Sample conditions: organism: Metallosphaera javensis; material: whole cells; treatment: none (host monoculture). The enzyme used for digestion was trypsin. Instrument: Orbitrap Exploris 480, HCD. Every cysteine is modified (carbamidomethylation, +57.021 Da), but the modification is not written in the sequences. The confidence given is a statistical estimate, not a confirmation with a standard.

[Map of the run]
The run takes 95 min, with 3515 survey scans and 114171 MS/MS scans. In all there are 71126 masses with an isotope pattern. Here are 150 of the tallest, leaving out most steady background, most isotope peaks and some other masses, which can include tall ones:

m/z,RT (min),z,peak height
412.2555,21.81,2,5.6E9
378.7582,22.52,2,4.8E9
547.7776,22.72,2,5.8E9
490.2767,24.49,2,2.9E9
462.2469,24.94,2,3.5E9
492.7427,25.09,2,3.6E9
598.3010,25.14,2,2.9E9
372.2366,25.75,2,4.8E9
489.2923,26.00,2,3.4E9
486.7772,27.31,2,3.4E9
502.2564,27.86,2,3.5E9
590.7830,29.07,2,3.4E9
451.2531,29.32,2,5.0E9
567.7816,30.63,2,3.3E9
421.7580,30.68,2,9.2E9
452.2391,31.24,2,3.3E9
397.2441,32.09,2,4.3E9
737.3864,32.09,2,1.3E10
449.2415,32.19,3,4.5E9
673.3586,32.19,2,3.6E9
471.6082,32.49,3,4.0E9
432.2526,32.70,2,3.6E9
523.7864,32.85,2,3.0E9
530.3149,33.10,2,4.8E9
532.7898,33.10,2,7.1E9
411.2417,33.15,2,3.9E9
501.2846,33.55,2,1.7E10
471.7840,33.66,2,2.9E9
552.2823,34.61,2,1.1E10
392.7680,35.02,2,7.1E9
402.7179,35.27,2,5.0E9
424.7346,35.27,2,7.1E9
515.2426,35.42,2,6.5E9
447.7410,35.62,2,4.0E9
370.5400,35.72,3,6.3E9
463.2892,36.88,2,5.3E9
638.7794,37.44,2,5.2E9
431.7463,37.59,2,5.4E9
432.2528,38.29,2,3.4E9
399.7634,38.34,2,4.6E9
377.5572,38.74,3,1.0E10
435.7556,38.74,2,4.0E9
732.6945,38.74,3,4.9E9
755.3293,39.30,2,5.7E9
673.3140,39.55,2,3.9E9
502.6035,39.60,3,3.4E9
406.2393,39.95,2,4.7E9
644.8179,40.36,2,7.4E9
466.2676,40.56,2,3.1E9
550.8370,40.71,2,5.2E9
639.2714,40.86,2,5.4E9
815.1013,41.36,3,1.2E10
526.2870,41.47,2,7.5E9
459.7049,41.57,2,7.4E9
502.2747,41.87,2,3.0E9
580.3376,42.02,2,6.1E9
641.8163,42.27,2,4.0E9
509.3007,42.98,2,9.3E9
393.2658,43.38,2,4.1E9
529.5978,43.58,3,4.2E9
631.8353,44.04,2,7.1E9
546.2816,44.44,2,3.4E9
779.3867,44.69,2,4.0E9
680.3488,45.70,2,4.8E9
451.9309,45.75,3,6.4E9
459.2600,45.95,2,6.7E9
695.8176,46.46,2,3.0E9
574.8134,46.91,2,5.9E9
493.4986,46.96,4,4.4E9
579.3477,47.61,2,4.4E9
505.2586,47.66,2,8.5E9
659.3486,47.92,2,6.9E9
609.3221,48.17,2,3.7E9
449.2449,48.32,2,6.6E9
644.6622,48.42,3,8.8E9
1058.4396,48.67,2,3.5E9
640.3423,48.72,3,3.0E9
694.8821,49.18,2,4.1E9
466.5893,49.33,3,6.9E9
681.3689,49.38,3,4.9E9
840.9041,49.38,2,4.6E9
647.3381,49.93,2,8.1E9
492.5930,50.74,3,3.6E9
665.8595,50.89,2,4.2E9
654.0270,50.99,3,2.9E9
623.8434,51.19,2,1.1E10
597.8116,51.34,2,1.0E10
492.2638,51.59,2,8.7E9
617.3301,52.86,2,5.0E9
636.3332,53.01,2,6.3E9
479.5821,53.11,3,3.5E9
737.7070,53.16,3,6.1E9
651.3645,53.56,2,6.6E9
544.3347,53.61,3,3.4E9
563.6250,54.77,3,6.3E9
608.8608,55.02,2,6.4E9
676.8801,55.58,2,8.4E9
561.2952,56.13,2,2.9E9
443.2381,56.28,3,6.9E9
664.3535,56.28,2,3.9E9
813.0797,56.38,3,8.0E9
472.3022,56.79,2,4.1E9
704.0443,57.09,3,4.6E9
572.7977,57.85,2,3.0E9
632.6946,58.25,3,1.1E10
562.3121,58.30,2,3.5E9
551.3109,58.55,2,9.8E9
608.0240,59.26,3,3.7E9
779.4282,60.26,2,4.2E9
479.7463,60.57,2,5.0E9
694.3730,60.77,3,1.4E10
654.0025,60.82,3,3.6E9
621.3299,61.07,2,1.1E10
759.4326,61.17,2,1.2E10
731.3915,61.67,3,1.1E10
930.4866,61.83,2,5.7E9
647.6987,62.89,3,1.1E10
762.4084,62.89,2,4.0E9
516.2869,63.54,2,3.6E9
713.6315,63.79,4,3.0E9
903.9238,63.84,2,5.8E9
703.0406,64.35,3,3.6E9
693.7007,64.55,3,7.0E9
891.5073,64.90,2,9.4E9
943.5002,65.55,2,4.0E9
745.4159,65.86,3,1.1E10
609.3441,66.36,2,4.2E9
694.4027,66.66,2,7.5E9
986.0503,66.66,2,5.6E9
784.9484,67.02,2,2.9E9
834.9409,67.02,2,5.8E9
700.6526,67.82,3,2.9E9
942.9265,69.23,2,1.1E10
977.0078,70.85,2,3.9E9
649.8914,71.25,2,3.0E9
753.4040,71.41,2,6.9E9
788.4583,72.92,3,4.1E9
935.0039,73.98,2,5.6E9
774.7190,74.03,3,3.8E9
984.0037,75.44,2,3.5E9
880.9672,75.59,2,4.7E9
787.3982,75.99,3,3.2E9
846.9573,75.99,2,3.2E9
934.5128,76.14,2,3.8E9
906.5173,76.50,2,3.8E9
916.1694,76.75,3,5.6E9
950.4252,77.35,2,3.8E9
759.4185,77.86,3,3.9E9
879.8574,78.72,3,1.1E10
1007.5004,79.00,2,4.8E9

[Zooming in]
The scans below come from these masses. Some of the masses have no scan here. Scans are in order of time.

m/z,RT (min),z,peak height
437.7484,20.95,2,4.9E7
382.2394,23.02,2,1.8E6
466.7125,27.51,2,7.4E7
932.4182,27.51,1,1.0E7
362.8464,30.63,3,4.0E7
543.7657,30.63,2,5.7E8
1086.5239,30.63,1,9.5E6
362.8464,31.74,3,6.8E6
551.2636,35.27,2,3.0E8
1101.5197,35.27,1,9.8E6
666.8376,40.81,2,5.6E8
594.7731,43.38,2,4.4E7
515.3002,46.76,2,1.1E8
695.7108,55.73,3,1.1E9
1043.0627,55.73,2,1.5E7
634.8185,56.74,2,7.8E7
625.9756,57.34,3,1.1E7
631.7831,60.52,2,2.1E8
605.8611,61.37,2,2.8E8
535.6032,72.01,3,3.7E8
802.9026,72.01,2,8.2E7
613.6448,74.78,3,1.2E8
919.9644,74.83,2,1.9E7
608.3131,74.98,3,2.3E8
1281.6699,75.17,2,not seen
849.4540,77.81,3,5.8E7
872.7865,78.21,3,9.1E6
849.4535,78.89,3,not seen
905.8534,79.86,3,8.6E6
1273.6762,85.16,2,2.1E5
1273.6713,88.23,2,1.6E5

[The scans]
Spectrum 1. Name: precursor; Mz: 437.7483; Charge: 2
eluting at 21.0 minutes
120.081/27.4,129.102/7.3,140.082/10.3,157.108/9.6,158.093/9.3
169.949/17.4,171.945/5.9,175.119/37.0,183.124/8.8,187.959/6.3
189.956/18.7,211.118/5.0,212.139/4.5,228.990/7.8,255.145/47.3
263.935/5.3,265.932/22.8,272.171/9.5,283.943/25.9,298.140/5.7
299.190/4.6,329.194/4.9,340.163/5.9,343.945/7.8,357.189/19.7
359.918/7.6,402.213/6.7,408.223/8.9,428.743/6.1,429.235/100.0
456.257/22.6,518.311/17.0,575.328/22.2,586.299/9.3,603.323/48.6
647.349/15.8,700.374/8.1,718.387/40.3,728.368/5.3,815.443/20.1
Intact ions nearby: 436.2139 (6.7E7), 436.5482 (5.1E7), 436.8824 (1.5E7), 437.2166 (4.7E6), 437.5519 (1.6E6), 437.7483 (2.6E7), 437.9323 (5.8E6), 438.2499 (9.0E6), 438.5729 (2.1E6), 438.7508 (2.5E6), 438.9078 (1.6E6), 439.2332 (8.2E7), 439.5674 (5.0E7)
Peptide call: RAEVFPR
Estimated probability: 99%
Alternative assignments: none found
Peak assignments: 175.119 = y1 | 272.171 = y2 | 518.311 = y4 | 647.349 = y5 | 718.387 = y6 | 357.189 = b3 | 456.257 = b4 | 603.323 = b5 | 700.374 = b6 | 157.108 = y1-H2O | 158.093 = y1-NH3 | 255.145 = y2-NH3 | 402.213 = y3-NH3 | 211.118 = b2-NH3 | 340.163 = b3-NH3 | 586.299 = b5-NH3 | 329.194 = a3 | 575.328 = a5 | 428.743 = p-H2O 2+ | 429.235 = p-NH3 2+ | 120.081 = immonium F

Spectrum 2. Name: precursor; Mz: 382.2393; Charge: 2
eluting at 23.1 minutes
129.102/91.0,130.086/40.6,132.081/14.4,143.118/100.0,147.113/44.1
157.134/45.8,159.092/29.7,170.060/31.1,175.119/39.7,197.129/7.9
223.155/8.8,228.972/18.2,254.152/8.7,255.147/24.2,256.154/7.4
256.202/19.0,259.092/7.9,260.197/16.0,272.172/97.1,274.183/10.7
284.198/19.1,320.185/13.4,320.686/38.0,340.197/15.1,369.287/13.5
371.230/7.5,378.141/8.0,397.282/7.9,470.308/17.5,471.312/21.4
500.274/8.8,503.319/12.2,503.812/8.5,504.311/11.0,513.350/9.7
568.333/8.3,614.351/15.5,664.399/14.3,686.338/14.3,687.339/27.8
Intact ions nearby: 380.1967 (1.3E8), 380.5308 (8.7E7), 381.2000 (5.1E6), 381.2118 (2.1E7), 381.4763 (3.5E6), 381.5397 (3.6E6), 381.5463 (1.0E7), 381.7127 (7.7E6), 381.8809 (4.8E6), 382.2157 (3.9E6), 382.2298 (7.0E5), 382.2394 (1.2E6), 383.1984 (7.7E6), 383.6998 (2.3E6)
Peptide call: unidentified

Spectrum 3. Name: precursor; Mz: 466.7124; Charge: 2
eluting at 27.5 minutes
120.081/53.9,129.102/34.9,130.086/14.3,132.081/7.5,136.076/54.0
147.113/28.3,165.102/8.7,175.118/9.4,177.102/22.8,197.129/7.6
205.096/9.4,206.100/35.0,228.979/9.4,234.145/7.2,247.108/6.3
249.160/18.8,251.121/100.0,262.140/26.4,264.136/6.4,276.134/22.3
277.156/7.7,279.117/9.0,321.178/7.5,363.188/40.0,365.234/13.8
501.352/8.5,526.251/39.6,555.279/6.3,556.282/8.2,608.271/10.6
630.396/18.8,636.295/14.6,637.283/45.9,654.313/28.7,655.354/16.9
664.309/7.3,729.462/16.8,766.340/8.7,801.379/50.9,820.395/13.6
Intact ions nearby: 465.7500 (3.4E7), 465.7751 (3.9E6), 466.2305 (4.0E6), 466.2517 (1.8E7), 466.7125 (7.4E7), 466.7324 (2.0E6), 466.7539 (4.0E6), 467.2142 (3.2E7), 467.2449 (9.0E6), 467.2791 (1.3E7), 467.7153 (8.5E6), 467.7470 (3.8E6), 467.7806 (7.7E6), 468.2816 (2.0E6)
Peptide call: MFQYTDK
Estimated probability: 99%
Alternative assignments: none found
Peak assignments: 147.113 = y1 | 262.140 = y2 | 363.188 = y3 | 526.251 = y4 | 654.313 = y5 | 801.379 = y6 | 279.117 = b2 | 129.102 = y1-H2O | 130.086 = y1-NH3 | 636.295 = y5-H2O | 637.283 = y5-NH3 | 251.121 = a2 | 276.134 = int FQ | 120.081 = immonium F | 136.076 = immonium Y

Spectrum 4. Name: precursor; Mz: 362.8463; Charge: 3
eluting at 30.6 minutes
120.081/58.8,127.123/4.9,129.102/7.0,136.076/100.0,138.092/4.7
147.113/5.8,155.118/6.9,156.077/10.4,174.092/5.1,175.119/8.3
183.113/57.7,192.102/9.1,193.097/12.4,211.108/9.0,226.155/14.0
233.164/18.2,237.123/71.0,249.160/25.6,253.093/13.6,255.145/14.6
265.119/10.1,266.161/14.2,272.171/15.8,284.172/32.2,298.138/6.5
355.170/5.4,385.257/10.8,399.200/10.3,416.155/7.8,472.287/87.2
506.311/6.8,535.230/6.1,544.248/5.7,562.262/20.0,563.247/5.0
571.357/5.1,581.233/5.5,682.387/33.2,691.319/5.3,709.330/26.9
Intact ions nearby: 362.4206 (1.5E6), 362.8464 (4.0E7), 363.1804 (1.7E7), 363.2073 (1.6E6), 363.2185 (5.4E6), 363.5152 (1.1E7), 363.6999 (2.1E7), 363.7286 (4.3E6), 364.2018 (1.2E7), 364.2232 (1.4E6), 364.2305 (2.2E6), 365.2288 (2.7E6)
Peptide call: TYLFYDHK
Estimated probability: 99%
Alternative assignments: none found
Peak assignments: 147.113 = y1 | 284.172 = y2 | 399.200 = y3 | 562.262 = y4 | 709.330 = y5 | 355.170 = y5 2+ | 265.119 = b2 | 129.102 = y1-H2O | 266.161 = y2-H2O | 544.248 = y4-H2O | 691.319 = y5-H2O | 237.123 = a2 | 253.093 = int DH | 416.155 = int YDH | 120.081 = immonium F | 136.076 = immonium Y

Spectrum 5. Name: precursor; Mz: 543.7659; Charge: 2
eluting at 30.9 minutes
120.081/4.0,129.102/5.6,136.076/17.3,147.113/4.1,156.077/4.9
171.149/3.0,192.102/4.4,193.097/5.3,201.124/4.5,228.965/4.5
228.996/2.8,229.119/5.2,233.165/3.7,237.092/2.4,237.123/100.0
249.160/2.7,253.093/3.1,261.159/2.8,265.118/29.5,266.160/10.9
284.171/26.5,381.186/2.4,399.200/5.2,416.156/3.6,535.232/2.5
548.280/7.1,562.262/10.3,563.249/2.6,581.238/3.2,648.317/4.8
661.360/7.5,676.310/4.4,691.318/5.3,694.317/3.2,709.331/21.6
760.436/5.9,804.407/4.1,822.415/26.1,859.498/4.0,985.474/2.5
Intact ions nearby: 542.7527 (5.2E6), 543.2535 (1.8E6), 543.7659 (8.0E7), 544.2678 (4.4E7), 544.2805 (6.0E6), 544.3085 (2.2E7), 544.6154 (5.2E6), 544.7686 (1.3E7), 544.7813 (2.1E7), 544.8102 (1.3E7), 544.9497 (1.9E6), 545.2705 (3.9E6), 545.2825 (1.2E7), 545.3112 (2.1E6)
The same neutral mass as scan 4, at another charge and at about the same time. The peaks in common include scan 4's b2, y1, y2, y3, y4 and y5.
Peptide call: TYLFYDHK
Estimated probability: 99%
Alternative assignments: none found
Peak assignments: 147.113 = y1 | 284.171 = y2 | 399.200 = y3 | 562.262 = y4 | 709.331 = y5 | 822.415 = y6 | 985.474 = y7 | 265.118 = b2 | 129.102 = y1-H2O | 266.160 = y2-H2O | 381.186 = y3-H2O | 691.318 = y5-H2O | 804.407 = y6-H2O | 237.123 = a2 | 233.165 = int LF-CO | 253.093 = int DH | 261.159 = int LF | 416.156 = int YDH | 120.081 = immonium F | 136.076 = immonium Y

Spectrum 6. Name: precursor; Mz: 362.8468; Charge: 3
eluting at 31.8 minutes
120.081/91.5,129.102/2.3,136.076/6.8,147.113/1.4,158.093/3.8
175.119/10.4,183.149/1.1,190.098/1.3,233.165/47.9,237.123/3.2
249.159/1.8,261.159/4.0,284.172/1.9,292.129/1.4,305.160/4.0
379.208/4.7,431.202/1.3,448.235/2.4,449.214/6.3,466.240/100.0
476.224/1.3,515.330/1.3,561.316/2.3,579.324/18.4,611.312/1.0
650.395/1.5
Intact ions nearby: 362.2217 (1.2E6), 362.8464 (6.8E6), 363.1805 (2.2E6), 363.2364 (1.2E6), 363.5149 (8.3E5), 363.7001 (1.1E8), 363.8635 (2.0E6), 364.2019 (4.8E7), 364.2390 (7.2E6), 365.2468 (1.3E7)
Peptide call: TYLFYDHK
Estimated probability: 80%
Alternative assignments: something unlisted - 20%
Peak assignments: 147.113 = y1 | 284.172 = y2 | 129.102 = y1-H2O | 237.123 = a2 | 120.081 = immonium F | 136.076 = immonium Y

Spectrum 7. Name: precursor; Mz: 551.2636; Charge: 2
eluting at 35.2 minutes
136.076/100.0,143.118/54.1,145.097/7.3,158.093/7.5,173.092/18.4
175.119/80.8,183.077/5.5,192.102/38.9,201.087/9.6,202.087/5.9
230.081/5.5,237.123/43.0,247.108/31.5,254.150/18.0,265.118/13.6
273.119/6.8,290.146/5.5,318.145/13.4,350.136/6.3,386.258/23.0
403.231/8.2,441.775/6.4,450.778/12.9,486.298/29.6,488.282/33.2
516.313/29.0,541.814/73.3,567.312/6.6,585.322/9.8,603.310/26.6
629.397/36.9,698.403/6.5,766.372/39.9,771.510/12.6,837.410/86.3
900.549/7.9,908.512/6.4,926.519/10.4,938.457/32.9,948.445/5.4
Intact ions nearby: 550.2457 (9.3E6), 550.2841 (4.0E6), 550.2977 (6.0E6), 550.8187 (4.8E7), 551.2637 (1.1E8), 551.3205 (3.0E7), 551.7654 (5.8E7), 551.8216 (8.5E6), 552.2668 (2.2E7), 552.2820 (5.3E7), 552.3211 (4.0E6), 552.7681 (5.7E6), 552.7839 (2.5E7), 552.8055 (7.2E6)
Peptide call: YTAYDALER
Estimated probability: 99%
Alternative assignments: none found
Peak assignments: 175.119 = y1 | 488.282 = y4 | 603.310 = y5 | 766.372 = y6 | 837.410 = y7 | 938.457 = y8 | 265.118 = b2 | 158.093 = y1-NH3 | 247.108 = b2-H2O | 318.145 = b3-H2O | 237.123 = a2 | 145.097 = int TA-CO | 173.092 = int TA | 350.136 = int AYD | 136.076 = immonium Y

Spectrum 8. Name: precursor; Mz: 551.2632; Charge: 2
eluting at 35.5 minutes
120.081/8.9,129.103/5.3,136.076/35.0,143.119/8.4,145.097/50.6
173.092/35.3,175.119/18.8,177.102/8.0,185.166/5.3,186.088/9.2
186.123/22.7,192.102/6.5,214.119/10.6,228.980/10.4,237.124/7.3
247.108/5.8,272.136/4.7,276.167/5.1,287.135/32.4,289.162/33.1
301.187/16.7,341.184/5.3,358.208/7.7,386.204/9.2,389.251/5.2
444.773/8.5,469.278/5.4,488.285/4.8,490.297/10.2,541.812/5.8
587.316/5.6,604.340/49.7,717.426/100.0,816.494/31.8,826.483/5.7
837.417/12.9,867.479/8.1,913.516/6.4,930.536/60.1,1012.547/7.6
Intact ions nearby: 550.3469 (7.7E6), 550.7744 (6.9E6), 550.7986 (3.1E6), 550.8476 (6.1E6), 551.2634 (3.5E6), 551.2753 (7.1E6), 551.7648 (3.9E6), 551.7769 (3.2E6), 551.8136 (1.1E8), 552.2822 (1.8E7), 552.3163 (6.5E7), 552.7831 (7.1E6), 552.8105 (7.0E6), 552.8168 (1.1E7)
Same precursor as scan 7 and at about the same time. Recurring here: that scan's y1, y4 and y7.
Peptide call: YTAYDALER
Estimated probability: 90%
Alternative assignments: none found
Peak assignments: 175.119 = y1 | 488.285 = y4 | 837.417 = y7 | 287.135 = y2-NH3 | 247.108 = b2-H2O | 237.124 = a2 | 136.076 = immonium Y

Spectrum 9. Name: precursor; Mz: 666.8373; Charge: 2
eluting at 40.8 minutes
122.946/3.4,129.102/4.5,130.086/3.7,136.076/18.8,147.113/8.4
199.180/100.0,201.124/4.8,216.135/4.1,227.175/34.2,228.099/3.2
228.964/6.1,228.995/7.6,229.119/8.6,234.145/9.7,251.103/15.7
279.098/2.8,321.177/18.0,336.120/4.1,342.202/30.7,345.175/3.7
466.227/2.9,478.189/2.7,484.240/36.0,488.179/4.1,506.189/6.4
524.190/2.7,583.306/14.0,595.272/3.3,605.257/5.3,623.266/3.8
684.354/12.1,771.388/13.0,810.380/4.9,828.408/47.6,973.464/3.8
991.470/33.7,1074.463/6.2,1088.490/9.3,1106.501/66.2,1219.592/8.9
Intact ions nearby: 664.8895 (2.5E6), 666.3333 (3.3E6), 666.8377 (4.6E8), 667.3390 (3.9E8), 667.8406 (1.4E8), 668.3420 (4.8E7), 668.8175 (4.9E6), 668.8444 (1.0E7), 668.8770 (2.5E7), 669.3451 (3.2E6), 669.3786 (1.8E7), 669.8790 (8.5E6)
Peptide call: LLDYGSTVYSSK
Estimated probability: 99%
Alternative assignments: none found
Peak assignments: 147.113 = y1 | 234.145 = y2 | 321.177 = y3 | 484.240 = y4 | 583.306 = y5 | 684.354 = y6 | 771.388 = y7 | 828.408 = y8 | 991.470 = y9 | 1106.501 = y10 | 1219.592 = y11 | 227.175 = b2 | 342.202 = b3 | 129.102 = y1-H2O | 130.086 = y1-NH3 | 216.135 = y2-H2O | 466.227 = y4-H2O | 973.464 = y9-H2O | 1088.490 = y10-H2O | 199.180 = a2 | 201.124 = int TV | 229.119 = int LD | 251.103 = int YS | 279.098 = int DY | 336.120 = int DYG | 345.175 = int GSTV | 136.076 = immonium Y

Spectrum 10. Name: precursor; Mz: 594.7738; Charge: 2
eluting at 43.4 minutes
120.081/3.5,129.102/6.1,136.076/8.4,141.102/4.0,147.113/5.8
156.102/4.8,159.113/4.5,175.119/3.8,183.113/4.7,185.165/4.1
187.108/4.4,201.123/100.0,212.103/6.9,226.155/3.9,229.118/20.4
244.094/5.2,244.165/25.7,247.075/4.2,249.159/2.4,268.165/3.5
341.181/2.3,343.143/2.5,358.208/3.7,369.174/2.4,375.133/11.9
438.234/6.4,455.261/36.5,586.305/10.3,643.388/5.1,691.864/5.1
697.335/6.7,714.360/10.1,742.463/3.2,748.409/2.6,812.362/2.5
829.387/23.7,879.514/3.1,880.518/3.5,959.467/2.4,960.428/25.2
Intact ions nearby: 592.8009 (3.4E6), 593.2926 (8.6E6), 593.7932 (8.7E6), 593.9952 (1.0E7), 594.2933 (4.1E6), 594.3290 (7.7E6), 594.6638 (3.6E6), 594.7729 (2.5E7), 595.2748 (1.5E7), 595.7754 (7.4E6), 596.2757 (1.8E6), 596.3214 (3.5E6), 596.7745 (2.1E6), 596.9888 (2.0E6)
Peptide call: DIMDQMPNPK
Estimated probability: 99%
Alternative assignments: none found
Peak assignments: 147.113 = y1 | 244.165 = y2 | 358.208 = y3 | 455.261 = y4 | 586.305 = y5 | 714.360 = y6 | 829.387 = y7 | 960.428 = y8 | 229.118 = b2 | 129.102 = y1-H2O | 226.155 = y2-H2O | 341.181 = y3-NH3 | 438.234 = y4-NH3 | 697.335 = y6-NH3 | 812.362 = y7-NH3 | 201.123 = a2 | 212.103 = int PN | 244.094 = int DQ | 247.075 = int MD | 343.143 = int MPN | 375.133 = int MDQ

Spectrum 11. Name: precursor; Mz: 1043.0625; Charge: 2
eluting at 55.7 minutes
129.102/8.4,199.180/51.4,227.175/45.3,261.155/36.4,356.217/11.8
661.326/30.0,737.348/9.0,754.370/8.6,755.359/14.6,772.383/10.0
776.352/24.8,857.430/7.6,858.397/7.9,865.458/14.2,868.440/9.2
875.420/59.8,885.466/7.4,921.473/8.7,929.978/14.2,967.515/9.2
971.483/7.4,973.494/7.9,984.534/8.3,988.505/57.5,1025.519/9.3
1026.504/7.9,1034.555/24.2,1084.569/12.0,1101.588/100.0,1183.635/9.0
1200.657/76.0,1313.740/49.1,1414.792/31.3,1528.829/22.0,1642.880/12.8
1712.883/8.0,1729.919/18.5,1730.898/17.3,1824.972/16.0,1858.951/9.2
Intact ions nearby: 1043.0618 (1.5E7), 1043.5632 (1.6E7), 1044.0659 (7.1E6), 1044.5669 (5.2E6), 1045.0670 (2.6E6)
Peptide call: unidentified

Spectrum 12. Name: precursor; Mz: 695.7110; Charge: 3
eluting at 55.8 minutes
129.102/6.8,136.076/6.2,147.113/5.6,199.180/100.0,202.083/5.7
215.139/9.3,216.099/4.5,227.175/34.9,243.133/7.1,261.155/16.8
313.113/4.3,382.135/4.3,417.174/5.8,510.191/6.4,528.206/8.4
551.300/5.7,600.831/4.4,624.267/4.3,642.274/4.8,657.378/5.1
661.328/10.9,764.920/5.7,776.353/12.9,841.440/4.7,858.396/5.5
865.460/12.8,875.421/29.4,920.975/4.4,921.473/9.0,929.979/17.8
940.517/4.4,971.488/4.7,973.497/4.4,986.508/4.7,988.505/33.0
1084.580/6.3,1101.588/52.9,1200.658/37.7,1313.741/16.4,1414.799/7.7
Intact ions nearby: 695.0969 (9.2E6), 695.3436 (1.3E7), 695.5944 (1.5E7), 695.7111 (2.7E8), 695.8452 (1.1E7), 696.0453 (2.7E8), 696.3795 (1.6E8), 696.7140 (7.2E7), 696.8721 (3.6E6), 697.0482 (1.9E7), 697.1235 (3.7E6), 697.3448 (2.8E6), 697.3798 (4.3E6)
Peptide call: no peptide assigned

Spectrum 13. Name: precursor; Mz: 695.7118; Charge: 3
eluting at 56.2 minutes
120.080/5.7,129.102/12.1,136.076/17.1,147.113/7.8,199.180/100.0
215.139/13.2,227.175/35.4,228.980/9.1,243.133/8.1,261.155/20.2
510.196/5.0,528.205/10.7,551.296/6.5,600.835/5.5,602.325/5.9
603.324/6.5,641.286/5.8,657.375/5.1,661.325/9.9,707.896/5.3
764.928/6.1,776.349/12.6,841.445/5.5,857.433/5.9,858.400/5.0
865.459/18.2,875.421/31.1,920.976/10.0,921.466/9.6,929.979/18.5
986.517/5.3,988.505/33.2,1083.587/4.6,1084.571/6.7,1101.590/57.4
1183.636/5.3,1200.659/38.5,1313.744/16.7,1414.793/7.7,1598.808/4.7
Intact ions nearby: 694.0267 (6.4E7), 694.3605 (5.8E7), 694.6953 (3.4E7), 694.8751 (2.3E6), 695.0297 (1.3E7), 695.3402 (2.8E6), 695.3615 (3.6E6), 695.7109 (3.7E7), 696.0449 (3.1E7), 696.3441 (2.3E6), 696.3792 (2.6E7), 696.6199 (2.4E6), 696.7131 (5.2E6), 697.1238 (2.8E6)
Peptide call: not identified

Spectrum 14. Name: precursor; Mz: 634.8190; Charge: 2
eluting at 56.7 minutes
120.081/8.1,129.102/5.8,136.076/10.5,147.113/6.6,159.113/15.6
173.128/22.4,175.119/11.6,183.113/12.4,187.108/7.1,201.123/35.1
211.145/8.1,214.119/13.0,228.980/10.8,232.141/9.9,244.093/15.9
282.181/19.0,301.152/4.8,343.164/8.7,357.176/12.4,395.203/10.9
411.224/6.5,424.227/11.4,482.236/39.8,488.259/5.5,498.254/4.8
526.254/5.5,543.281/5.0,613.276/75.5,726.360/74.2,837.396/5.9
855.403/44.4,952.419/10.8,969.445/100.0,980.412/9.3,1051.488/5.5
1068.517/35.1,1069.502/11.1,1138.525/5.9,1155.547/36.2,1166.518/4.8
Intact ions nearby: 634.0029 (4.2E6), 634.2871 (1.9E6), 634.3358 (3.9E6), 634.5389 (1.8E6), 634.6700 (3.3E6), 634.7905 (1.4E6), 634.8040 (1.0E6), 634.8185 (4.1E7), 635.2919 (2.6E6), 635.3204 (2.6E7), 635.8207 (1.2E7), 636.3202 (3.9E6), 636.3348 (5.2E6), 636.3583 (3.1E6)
Peptide call: LSVNELMSYGR
Estimated probability: 99%
Alternative assignments: none found
Peak assignments: 175.119 = y1 | 232.141 = y2 | 395.203 = y3 | 482.236 = y4 | 613.276 = y5 | 726.360 = y6 | 855.403 = y7 | 969.445 = y8 | 1068.517 = y9 | 1155.547 = y10 | 201.123 = b2 | 543.281 = b5 | 837.396 = y7-H2O | 952.419 = y8-NH3 | 1051.488 = y9-NH3 | 1138.525 = y10-NH3 | 183.113 = b2-H2O | 282.181 = b3-H2O | 526.254 = b5-NH3 | 173.128 = a2 | 159.113 = int SV-CO | 187.108 = int SV | 214.119 = int VN | 244.093 = int NE | 301.152 = int SVN | 343.164 = int VNE | 357.176 = int NEL | 136.076 = immonium Y

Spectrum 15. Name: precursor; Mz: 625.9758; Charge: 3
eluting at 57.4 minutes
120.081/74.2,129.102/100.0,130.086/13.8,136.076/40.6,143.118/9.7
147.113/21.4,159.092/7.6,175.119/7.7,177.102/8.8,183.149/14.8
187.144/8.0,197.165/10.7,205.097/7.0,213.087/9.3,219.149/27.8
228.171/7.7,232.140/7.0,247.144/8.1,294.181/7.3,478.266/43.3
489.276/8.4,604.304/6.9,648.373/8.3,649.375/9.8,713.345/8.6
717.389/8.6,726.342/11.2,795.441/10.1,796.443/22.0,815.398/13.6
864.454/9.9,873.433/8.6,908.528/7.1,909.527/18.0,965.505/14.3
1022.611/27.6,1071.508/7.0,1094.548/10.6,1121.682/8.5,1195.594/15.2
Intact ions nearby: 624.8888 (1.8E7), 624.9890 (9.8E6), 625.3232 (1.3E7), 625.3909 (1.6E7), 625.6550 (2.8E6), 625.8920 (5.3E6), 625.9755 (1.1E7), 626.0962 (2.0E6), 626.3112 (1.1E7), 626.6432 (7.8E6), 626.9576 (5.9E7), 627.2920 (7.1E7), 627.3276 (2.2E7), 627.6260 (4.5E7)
Peptide call: VFGFTETETFLDRD[Methyl]GK
Estimated probability: 60%
Alternative assignments: VFGFTETETFLDR[Methyl]DGK - 25%; something unlisted - 15%
These differ only in where the modification sits.
Peak assignments, taking the likeliest candidate: 147.113 = y1 | 489.276 = y4 | 604.304 = y5 | 717.389 = y6 | 864.454 = y7 | 965.505 = y8 | 1094.548 = y9 | 1195.594 = y10 | 713.345 = y12 2+ | 815.398 = y14 2+ | 247.144 = b2 | 129.102 = y1-H2O | 130.086 = y1-NH3 | 219.149 = a2 | 120.081 = immonium F

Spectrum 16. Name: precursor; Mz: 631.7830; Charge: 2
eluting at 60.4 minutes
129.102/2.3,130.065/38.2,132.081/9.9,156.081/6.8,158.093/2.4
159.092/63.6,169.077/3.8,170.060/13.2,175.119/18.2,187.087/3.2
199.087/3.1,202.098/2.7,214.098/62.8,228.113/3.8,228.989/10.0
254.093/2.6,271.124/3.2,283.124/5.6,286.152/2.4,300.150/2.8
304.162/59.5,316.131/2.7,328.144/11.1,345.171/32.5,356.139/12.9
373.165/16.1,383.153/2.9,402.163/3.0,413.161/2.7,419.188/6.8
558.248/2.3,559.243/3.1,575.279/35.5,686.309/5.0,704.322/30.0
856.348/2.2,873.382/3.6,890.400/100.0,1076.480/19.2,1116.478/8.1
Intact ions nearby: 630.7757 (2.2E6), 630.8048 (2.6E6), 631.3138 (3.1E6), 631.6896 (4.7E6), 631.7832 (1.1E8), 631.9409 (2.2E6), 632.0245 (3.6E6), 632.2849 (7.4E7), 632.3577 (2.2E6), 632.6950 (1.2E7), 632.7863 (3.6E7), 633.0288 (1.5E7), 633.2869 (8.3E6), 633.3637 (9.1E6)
Peptide call: WWWEQGNKE
Estimated probability: 99%
Alternative assignments: none found
Peak assignments: 575.279 = y5 | 704.322 = y6 | 890.400 = y7 | 1076.480 = y8 | 373.165 = b2 | 559.243 = b3 | 686.309 = y6-H2O | 856.348 = b6-NH3 | 345.171 = a2 | 316.131 = int WE | 159.092 = immonium W

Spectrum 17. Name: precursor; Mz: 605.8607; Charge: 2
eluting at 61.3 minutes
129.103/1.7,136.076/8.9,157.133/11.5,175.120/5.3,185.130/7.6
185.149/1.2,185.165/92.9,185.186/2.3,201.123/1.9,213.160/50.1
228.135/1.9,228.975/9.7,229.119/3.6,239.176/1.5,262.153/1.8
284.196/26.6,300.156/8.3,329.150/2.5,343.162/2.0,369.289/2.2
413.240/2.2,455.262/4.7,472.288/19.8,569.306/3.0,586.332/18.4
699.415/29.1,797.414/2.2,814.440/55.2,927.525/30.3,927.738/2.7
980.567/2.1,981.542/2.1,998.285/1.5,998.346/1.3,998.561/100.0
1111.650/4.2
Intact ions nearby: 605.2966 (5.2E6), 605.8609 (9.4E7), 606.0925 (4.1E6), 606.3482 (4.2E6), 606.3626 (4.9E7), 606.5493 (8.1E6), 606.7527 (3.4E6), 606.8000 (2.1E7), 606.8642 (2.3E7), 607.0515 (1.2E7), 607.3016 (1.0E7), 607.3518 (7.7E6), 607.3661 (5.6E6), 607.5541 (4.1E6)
Peptide call: VIAIDLNPLSR
Estimated probability: 70%
Alternative assignments: VIAIDINPLSR - 25%
The I/L forms fit the peaks equally well.
Peak assignments, taking the likeliest candidate: 175.120 = y1 | 262.153 = y2 | 472.288 = y4 | 586.332 = y5 | 699.415 = y6 | 814.440 = y7 | 927.525 = y8 | 998.561 = y9 | 1111.650 = y10 | 213.160 = b2 | 284.196 = b3 | 455.262 = y4-NH3 | 569.306 = y5-NH3 | 797.414 = y7-NH3 | 981.542 = y9-NH3 | 185.165 = a2 | 157.133 = int IA-CO | 185.130 = int IA | 201.123 = int LS | 228.135 = int LN | 229.119 = int ID | 300.156 = int AID | 343.162 = int DLN | 413.240 = int IAID

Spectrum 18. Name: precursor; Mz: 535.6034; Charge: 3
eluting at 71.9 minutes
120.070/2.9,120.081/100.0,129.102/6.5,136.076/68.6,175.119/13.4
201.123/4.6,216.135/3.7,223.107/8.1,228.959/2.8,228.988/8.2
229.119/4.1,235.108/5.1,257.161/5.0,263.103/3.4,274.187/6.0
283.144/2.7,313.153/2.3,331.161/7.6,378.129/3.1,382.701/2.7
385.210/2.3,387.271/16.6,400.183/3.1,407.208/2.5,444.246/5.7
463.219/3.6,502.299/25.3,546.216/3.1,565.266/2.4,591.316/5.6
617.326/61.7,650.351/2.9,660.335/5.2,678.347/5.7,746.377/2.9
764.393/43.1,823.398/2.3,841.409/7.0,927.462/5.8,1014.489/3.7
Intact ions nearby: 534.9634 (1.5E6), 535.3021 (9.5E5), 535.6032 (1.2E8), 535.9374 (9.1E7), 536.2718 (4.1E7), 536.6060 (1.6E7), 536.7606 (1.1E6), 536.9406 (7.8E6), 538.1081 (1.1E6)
Peptide call: SKDIFSYFDDLVR
Estimated probability: 99%
Alternative assignments: none found
Peak assignments: 175.119 = y1 | 274.187 = y2 | 387.271 = y3 | 502.299 = y4 | 617.326 = y5 | 764.393 = y6 | 382.701 = y6 2+ | 927.462 = y7 | 1014.489 = y8 | 216.135 = b2 | 331.161 = b3 | 444.246 = b4 | 591.316 = b5 | 678.347 = b6 | 841.409 = b7 | 257.161 = y2-NH3 | 746.377 = y6-H2O | 313.153 = b3-H2O | 660.335 = b6-H2O | 823.398 = b7-H2O | 650.351 = a6 | 201.123 = int DI-CO | 229.119 = int DI | 235.108 = int FS | 263.103 = int FD | 378.129 = int FDD | 463.219 = int DIFS | 120.081 = immonium F | 136.076 = immonium Y

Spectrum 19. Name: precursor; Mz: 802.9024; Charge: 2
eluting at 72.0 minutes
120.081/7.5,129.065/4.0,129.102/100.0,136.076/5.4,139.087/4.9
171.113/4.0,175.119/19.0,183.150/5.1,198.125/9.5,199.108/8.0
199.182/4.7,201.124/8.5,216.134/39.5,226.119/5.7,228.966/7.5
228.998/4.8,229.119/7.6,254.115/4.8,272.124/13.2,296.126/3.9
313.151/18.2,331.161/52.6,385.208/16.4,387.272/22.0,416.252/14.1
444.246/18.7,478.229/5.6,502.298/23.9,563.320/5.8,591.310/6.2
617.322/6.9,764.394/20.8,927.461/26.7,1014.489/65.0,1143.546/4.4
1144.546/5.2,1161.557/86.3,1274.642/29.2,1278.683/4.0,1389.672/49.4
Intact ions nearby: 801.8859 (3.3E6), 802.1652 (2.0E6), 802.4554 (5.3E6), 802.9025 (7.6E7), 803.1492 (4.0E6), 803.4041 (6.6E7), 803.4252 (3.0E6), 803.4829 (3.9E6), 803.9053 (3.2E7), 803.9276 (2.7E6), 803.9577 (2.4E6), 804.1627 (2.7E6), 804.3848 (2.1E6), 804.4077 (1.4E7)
Same neutral mass as scan 18, in a different charge state and at about the same time. Recurring here: scan 18's b5, y1, y3, y4, y5, y6, y7 and y8.
Peptide call: SKDIFSYFDDLVR
Estimated probability: 99%
Alternative assignments: none found
Peak assignments: 175.119 = y1 | 387.272 = y3 | 502.298 = y4 | 617.322 = y5 | 764.394 = y6 | 927.461 = y7 | 1014.489 = y8 | 1161.557 = y9 | 1274.642 = y10 | 1389.672 = y11 | 216.134 = b2 | 331.161 = b3 | 444.246 = b4 | 591.310 = b5 | 1143.546 = y9-H2O | 198.125 = b2-H2O | 199.108 = b2-NH3 | 313.151 = b3-H2O | 416.252 = a4 | 563.320 = a5 | 201.124 = int DI-CO | 229.119 = int DI | 120.081 = immonium F | 136.076 = immonium Y | 1144.546 = y9-H2O 13C

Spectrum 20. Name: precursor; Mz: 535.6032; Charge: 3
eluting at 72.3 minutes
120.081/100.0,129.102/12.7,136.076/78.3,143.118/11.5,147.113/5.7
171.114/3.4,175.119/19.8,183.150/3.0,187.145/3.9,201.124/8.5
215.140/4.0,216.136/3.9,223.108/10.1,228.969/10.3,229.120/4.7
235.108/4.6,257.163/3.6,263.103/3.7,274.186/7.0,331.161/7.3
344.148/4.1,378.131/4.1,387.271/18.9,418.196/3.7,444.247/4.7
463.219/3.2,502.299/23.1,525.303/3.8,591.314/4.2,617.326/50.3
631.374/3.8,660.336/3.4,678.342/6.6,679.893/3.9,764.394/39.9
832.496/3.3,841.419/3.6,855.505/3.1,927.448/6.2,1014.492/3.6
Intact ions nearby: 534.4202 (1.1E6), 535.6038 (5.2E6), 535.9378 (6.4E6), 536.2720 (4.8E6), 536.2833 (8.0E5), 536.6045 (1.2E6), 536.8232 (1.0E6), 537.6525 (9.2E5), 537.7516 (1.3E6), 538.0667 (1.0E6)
The same precursor as scan 18 and at about the same time. Shared peaks include scan 18's y1, y2, y3, y4, y5, y6, y7 and y8.
Peptide call: SKDIFSYFDDLVR
Estimated probability: 99%
Alternative assignments: none found
Peak assignments: 175.119 = y1 | 274.186 = y2 | 387.271 = y3 | 502.299 = y4 | 617.326 = y5 | 764.394 = y6 | 927.448 = y7 | 1014.492 = y8 | 216.136 = b2 | 331.161 = b3 | 444.247 = b4 | 591.314 = b5 | 678.342 = b6 | 841.419 = b7 | 257.163 = y2-NH3 | 660.336 = b6-H2O | 201.124 = int DI-CO | 229.120 = int DI | 235.108 = int FS | 263.103 = int FD | 344.148 = int DDL | 378.131 = int FDD | 463.219 = int DIFS | 120.081 = immonium F | 136.076 = immonium Y

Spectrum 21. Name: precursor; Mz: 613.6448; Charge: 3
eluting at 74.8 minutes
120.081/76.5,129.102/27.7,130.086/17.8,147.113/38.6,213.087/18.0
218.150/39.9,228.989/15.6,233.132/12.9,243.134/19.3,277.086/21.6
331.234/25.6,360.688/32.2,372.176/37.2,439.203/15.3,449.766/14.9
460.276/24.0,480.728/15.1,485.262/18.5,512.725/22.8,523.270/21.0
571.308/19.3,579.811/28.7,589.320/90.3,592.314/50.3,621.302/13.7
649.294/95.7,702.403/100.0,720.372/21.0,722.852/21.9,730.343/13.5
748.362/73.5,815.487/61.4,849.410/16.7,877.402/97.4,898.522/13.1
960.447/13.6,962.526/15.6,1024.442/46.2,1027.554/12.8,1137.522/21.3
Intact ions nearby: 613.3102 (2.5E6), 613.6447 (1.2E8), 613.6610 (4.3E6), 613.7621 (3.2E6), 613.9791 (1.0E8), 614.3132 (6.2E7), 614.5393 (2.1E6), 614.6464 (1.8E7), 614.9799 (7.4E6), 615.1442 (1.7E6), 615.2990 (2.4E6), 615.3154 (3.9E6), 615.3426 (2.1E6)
Peptide call: FSREEVEM[Oxidation]LIEELAK
Estimated probability: 99%
Alternative assignments: none found
Peak assignments: 147.113 = y1 | 218.150 = y2 | 331.234 = y3 | 460.276 = y4 | 589.320 = y5 | 702.403 = y6 | 815.487 = y7 | 962.526 = y8 | 649.294 = b5 | 748.362 = b6 | 877.402 = b7 | 439.203 = b7 2+ | 1024.442 = b8 | 512.725 = b8 2+ | 1137.522 = b9 | 129.102 = y1-H2O | 130.086 = y1-NH3 | 571.308 = y5-H2O | 898.522 = y8-CH4SO | 960.447 = b8-CH4SO | 621.302 = a5 | 720.372 = a6 | 849.410 = a7 | 592.314 = p-CH4SO 3+ | 243.134 = int IE | 277.086 = int EM[Oxidation] | 372.176 = int IEE | 485.262 = int LIEE | 120.081 = immonium F

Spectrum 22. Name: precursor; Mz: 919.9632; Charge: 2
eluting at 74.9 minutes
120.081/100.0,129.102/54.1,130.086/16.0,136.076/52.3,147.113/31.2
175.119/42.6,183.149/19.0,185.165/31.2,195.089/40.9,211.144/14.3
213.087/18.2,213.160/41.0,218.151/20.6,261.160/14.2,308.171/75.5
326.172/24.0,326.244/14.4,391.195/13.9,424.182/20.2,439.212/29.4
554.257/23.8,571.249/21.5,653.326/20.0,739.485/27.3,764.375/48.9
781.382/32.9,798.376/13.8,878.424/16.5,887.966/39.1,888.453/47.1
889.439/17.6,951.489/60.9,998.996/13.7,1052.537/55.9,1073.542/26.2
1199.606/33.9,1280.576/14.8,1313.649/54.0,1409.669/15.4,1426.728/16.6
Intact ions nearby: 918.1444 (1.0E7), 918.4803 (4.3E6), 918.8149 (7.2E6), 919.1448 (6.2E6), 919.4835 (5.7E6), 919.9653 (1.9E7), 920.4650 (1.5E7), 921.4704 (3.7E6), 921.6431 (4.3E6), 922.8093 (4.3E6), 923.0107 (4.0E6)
Same neutral mass as scan 21, in a different charge state and at about the same time. Shared peaks include scan 21's b7 2+, y1 and y2.
Peptide call: FSREEVEM[Oxidation]LIEELAK
Estimated probability: 60%
Alternative assignments: something unlisted - 40%
Peak assignments: 147.113 = y1 | 218.151 = y2 | 439.212 = b7 2+ | 129.102 = y1-H2O | 130.086 = y1-NH3 | 1073.542 = y9-H2O | 887.966 = p-CH4SO 2+ | 120.081 = immonium F

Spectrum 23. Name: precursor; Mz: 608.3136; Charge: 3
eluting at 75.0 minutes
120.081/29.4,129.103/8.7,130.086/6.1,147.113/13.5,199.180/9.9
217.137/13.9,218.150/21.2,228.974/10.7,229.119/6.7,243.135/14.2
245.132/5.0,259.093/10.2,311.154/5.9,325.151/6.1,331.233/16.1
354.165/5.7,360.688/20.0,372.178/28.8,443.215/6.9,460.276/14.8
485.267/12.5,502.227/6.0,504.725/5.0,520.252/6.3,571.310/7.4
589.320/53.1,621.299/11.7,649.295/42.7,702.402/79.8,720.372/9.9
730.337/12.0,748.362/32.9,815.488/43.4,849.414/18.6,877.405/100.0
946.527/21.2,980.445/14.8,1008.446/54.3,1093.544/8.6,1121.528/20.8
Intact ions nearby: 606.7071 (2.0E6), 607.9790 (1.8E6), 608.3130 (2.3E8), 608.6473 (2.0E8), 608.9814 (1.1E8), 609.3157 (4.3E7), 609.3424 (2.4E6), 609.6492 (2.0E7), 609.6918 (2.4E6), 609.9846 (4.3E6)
Compared with scan 21, the neutral mass is about 15.99 Da lighter. The peaks in common include that scan's b7, y1, y2, y3, y4, y5, y6 and y7. Moved by the same mass, divided by the ion's charge: scan 21's b8 to 1008.446, b8 2+ to 504.725, b9 to 1121.528, y8 to 946.527.
Peptide call: FSREEVEMLIEELAK
Estimated probability: 99%
Alternative assignments: none found
Peak assignments: 147.113 = y1 | 218.150 = y2 | 331.233 = y3 | 460.276 = y4 | 589.320 = y5 | 702.402 = y6 | 815.488 = y7 | 946.527 = y8 | 520.252 = b4 | 649.295 = b5 | 325.151 = b5 2+ | 748.362 = b6 | 877.405 = b7 | 1008.446 = b8 | 504.725 = b8 2+ | 1121.528 = b9 | 129.103 = y1-H2O | 130.086 = y1-NH3 | 571.310 = y5-H2O | 621.299 = a5 | 720.372 = a6 | 849.414 = a7 | 980.445 = a8 | 217.137 = int ML-CO | 229.119 = int EV | 243.135 = int IE | 245.132 = int ML | 259.093 = int EE | 354.165 = int IEE-H2O | 372.178 = int IEE | 443.215 = int EELA | 502.227 = int SREE | 120.081 = immonium F

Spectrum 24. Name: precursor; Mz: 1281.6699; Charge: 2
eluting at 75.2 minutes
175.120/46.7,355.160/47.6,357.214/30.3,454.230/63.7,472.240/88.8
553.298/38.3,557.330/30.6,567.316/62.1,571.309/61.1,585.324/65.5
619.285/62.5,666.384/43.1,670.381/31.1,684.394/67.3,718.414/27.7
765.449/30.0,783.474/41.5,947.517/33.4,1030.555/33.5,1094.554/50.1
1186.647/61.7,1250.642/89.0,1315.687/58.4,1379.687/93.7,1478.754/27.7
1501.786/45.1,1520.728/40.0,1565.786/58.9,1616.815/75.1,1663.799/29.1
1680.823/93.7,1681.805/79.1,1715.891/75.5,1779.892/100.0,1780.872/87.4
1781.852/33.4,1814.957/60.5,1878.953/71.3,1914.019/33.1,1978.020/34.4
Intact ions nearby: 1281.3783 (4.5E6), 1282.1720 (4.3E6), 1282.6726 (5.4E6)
Peptide call: VLDGSIVVVDSVEGVM[Oxidation]TQTETVLR
Estimated probability: 99%
Alternative assignments: none found
Peak assignments: 175.120 = y1 | 718.414 = y6 | 947.517 = y8 | 1094.554 = y9 | 1250.642 = y11 | 1379.687 = y12 | 1478.754 = y13 | 1565.786 = y14 | 1680.823 = y15 | 1779.892 = y16 | 1878.953 = y17 | 1978.020 = y18 | 472.240 = b5 | 585.324 = b6 | 684.394 = b7 | 1030.555 = y9-CH4SO | 1186.647 = y11-CH4SO | 1315.687 = y12-CH4SO | 1501.786 = y14-CH4SO | 1616.815 = y15-CH4SO | 1663.799 = y15-NH3 | 1715.891 = y16-CH4SO | 1814.957 = y17-CH4SO | 1914.019 = y18-CH4SO | 454.230 = b5-H2O | 567.316 = b6-H2O | 666.384 = b7-H2O | 765.449 = b8-H2O | 557.330 = a6 | 357.214 = int GSIV

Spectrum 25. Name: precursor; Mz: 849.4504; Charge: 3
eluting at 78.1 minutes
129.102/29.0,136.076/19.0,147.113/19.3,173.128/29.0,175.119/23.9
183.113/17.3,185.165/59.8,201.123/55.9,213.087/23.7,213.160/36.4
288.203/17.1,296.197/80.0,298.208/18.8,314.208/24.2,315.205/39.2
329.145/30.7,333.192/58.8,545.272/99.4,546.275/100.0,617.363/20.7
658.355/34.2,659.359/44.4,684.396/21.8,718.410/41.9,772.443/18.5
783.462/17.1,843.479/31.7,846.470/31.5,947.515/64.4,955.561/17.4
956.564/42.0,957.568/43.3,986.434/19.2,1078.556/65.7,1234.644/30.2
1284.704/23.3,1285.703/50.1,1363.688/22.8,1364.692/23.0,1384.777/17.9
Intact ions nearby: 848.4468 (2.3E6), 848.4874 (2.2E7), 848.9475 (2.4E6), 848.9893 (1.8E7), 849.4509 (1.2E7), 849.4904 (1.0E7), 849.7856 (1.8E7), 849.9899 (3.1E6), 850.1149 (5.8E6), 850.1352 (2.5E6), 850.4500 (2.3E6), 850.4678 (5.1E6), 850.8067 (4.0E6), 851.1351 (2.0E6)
Relative to scan 24, this peptide measures about 16.00 Da lighter. Shared peaks include scan 24's b7, y1, y6 and y8. Shifted by that mass: scan 24's y9 to 1078.556, y11 to 1234.644, y12 to 1363.688.
Peptide call: VLDGSIVVVDSVEGVMTQTETVLR
Estimated probability: 99%
Alternative assignments: none found
Peak assignments: 175.119 = y1 | 288.203 = y2 | 617.363 = y5 | 718.410 = y6 | 846.470 = y7 | 947.515 = y8 | 1078.556 = y9 | 1234.644 = y11 | 1363.688 = y12 | 213.160 = b2 | 684.396 = b7 | 783.462 = b8 | 185.165 = a2 | 1364.692 = y12 13C
Likely interfering peptide: ISLVNDVLAILPDWK [z=2] - 147.113 = y1 | 201.123 = b2 | 314.208 = b3 | 333.192 = y2 | 545.272 = y4 | 658.355 = y5 | 955.561 = y8

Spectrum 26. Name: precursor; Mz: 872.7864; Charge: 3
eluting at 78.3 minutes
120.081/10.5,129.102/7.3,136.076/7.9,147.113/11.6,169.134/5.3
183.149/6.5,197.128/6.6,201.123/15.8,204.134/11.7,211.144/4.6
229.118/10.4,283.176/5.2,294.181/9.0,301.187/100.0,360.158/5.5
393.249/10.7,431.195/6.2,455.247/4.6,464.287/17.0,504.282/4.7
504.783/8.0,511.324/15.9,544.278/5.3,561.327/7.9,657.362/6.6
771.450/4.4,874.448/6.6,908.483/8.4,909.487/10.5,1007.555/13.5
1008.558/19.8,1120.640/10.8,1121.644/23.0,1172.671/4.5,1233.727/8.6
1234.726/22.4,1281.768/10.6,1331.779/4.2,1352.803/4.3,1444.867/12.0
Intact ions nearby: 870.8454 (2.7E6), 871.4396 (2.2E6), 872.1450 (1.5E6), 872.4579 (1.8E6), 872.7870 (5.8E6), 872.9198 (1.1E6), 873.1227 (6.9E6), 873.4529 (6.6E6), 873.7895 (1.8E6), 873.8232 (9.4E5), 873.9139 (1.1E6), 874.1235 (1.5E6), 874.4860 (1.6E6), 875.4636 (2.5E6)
Peptide call: DIMALMQLDLLDVADKEGRPLPY
Estimated probability: 45%
Alternative assignments: something unlisted - 55%
Peak assignments: 229.118 = b2 | 360.158 = b3 | 431.195 = b4 | 544.278 = b5 | 201.123 = a2 | 136.076 = immonium Y

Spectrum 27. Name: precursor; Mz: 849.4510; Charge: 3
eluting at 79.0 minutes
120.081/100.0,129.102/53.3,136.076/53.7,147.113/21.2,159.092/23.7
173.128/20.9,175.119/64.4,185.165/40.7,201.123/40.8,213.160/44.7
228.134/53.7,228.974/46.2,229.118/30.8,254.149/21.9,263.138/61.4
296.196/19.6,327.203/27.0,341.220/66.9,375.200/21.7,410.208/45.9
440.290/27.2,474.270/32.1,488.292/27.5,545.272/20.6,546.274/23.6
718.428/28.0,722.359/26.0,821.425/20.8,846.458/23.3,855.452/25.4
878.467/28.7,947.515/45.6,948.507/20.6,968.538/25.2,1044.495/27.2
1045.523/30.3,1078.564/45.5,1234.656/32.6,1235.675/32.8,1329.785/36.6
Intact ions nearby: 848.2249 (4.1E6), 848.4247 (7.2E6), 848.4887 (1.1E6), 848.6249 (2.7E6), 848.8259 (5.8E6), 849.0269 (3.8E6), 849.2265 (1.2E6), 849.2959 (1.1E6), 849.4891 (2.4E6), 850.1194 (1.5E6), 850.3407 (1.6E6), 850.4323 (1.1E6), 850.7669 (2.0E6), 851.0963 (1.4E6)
Same precursor as scan 25. Shared peaks include scan 25's b2, y1, y7, y8, y9 and y11.
Peptide call: VLDGSIVVVDSVEGVMTQTETVLR
Estimated probability: 90%
Alternative assignments: none found
Peak assignments: 175.119 = y1 | 846.458 = y7 | 947.515 = y8 | 474.270 = y8 2+ | 1078.564 = y9 | 1234.656 = y11 | 213.160 = b2 | 185.165 = a2

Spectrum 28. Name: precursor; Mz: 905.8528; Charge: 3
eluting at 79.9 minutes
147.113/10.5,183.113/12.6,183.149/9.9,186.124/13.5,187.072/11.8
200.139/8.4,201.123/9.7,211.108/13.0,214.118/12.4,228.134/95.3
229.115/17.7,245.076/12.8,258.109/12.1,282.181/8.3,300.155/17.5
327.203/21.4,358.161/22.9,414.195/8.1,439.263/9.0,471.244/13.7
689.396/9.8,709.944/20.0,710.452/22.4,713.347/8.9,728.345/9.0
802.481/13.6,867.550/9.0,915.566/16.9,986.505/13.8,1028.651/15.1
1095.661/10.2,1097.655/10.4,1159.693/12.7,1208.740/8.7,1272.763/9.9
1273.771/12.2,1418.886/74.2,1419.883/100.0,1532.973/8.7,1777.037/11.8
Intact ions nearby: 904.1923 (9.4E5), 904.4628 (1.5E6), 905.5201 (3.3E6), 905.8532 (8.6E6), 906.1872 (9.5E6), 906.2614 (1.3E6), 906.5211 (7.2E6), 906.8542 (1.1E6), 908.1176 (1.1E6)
Peptide call: INVEAGEILDEIPLLDLHLLIMLK with an M+1 precursor
Estimated probability: 90%
Alternative assignments: none found
Peak assignments: 147.113 = y1 | 867.550 = y7 | 1095.661 = y9 | 1208.740 = y10 | 1418.886 = y12 | 709.944 = y12 2+ | 228.134 = b2 | 327.203 = b3 | 713.347 = b7 | 211.108 = b2-NH3 | 200.139 = a2 | 258.109 = int EAG | 300.155 = int VEA | 358.161 = int LDE | 471.244 = int EILD | 689.396 = int PLLDLH | 710.452 = y12 2+ 13C | 1419.883 = y12 13C

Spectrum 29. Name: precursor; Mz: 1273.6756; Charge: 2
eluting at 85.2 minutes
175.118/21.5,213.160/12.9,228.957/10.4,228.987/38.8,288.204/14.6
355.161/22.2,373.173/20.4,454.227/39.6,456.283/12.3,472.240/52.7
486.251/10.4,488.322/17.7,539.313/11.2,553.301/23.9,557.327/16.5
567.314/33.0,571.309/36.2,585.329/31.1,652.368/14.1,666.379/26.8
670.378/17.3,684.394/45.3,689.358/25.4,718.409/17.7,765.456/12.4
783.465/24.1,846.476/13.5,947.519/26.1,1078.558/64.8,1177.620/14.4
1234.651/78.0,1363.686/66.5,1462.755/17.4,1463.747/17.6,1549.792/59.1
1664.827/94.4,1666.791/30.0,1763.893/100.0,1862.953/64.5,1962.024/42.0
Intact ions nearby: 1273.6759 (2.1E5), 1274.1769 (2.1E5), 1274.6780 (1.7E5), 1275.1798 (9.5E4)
The same neutral mass as scan 27, in a different charge state, but 6 min later. Recurring here: scan 27's b2, y1, y7, y8, y9 and y11.
Peptide call: VLDGSIVVVDSVEGVMTQTETVLR
Estimated probability: 99%
Alternative assignments: none found
Peak assignments: 175.118 = y1 | 288.204 = y2 | 488.322 = y4 | 718.409 = y6 | 846.476 = y7 | 947.519 = y8 | 1078.558 = y9 | 1177.620 = y10 | 1234.651 = y11 | 1363.686 = y12 | 1462.755 = y13 | 1549.792 = y14 | 1664.827 = y15 | 1763.893 = y16 | 1862.953 = y17 | 1962.024 = y18 | 213.160 = b2 | 472.240 = b5 | 585.329 = b6 | 684.394 = b7 | 783.465 = b8 | 454.227 = b5-H2O | 567.314 = b6-H2O | 666.379 = b7-H2O | 765.456 = b8-H2O | 557.327 = a6 | 373.173 = int LDGS | 1463.747 = y13 13C

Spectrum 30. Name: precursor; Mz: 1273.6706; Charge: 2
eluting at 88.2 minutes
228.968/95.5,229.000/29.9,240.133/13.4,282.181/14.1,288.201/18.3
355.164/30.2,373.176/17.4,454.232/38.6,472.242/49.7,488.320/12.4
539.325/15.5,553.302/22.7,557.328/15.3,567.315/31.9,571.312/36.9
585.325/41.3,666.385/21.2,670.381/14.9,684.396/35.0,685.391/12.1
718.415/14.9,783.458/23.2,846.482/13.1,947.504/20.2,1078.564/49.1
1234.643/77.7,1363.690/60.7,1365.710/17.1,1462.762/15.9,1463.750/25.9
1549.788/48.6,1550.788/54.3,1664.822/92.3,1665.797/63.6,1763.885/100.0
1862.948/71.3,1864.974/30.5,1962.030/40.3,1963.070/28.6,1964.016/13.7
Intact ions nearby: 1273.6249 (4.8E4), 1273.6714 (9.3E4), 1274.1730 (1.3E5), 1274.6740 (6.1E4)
Same neutral mass as scan 25, at another charge, but 10 min later. Recurring here: that scan's b8, y2, y6, y7, y8, y9, y11 and y12.
Peptide call: VLDGSIVVVDSVEGVMTQTETVLR
Estimated probability: 99%
Alternative assignments: none found
Peak assignments: 288.201 = y2 | 488.320 = y4 | 718.415 = y6 | 846.482 = y7 | 947.504 = y8 | 1078.564 = y9 | 1234.643 = y11 | 1363.690 = y12 | 1462.762 = y13 | 1549.788 = y14 | 1664.822 = y15 | 1763.885 = y16 | 1862.948 = y17 | 1962.030 = y18 | 472.242 = b5 | 585.325 = b6 | 684.396 = b7 | 783.458 = b8 | 454.232 = b5-H2O | 567.315 = b6-H2O | 666.385 = b7-H2O | 557.328 = a6 | 1550.788 = y14 13C

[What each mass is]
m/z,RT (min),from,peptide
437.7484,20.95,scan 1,RAEVFPR
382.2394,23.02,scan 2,unlabelled
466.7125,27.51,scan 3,MFQYTDK
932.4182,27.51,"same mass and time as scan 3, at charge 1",MFQYTDK
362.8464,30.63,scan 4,TYLFYDHK
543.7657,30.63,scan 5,TYLFYDHK
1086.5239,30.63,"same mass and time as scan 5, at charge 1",TYLFYDHK
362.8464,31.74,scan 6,TYLFYDHK (uncertain)
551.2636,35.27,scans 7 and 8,YTAYDALER
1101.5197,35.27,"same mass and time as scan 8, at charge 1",YTAYDALER
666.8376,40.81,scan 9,LLDYGSTVYSSK
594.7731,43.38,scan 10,DIMDQMPNPK
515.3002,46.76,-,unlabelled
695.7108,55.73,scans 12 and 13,unlabelled
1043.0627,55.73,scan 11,unlabelled
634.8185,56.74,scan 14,LSVNELMSYGR
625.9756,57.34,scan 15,VFGFTETETFLDRD[Methyl]GK (site uncertain)
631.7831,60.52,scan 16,WWWEQGNKE
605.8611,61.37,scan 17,VIAIDLNPLSR (I or L uncertain)
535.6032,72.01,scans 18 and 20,SKDIFSYFDDLVR
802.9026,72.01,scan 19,SKDIFSYFDDLVR
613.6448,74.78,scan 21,FSREEVEM[Oxidation]LIEELAK
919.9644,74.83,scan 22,FSREEVEM[Oxidation]LIEELAK (uncertain)
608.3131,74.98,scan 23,FSREEVEMLIEELAK
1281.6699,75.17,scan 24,VLDGSIVVVDSVEGVM[Oxidation]TQTETVLR
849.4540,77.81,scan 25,VLDGSIVVVDSVEGVMTQTETVLR
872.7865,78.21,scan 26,DIMALMQLDLLDVADKEGRPLPY (only a guess)
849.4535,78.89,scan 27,VLDGSIVVVDSVEGVMTQTETVLR
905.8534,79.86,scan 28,INVEAGEILDEIPLLDLHLLIMLK with an M+1 precursor
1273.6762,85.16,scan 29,VLDGSIVVVDSVEGVMTQTETVLR
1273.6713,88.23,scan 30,VLDGSIVVVDSVEGVMTQTETVLR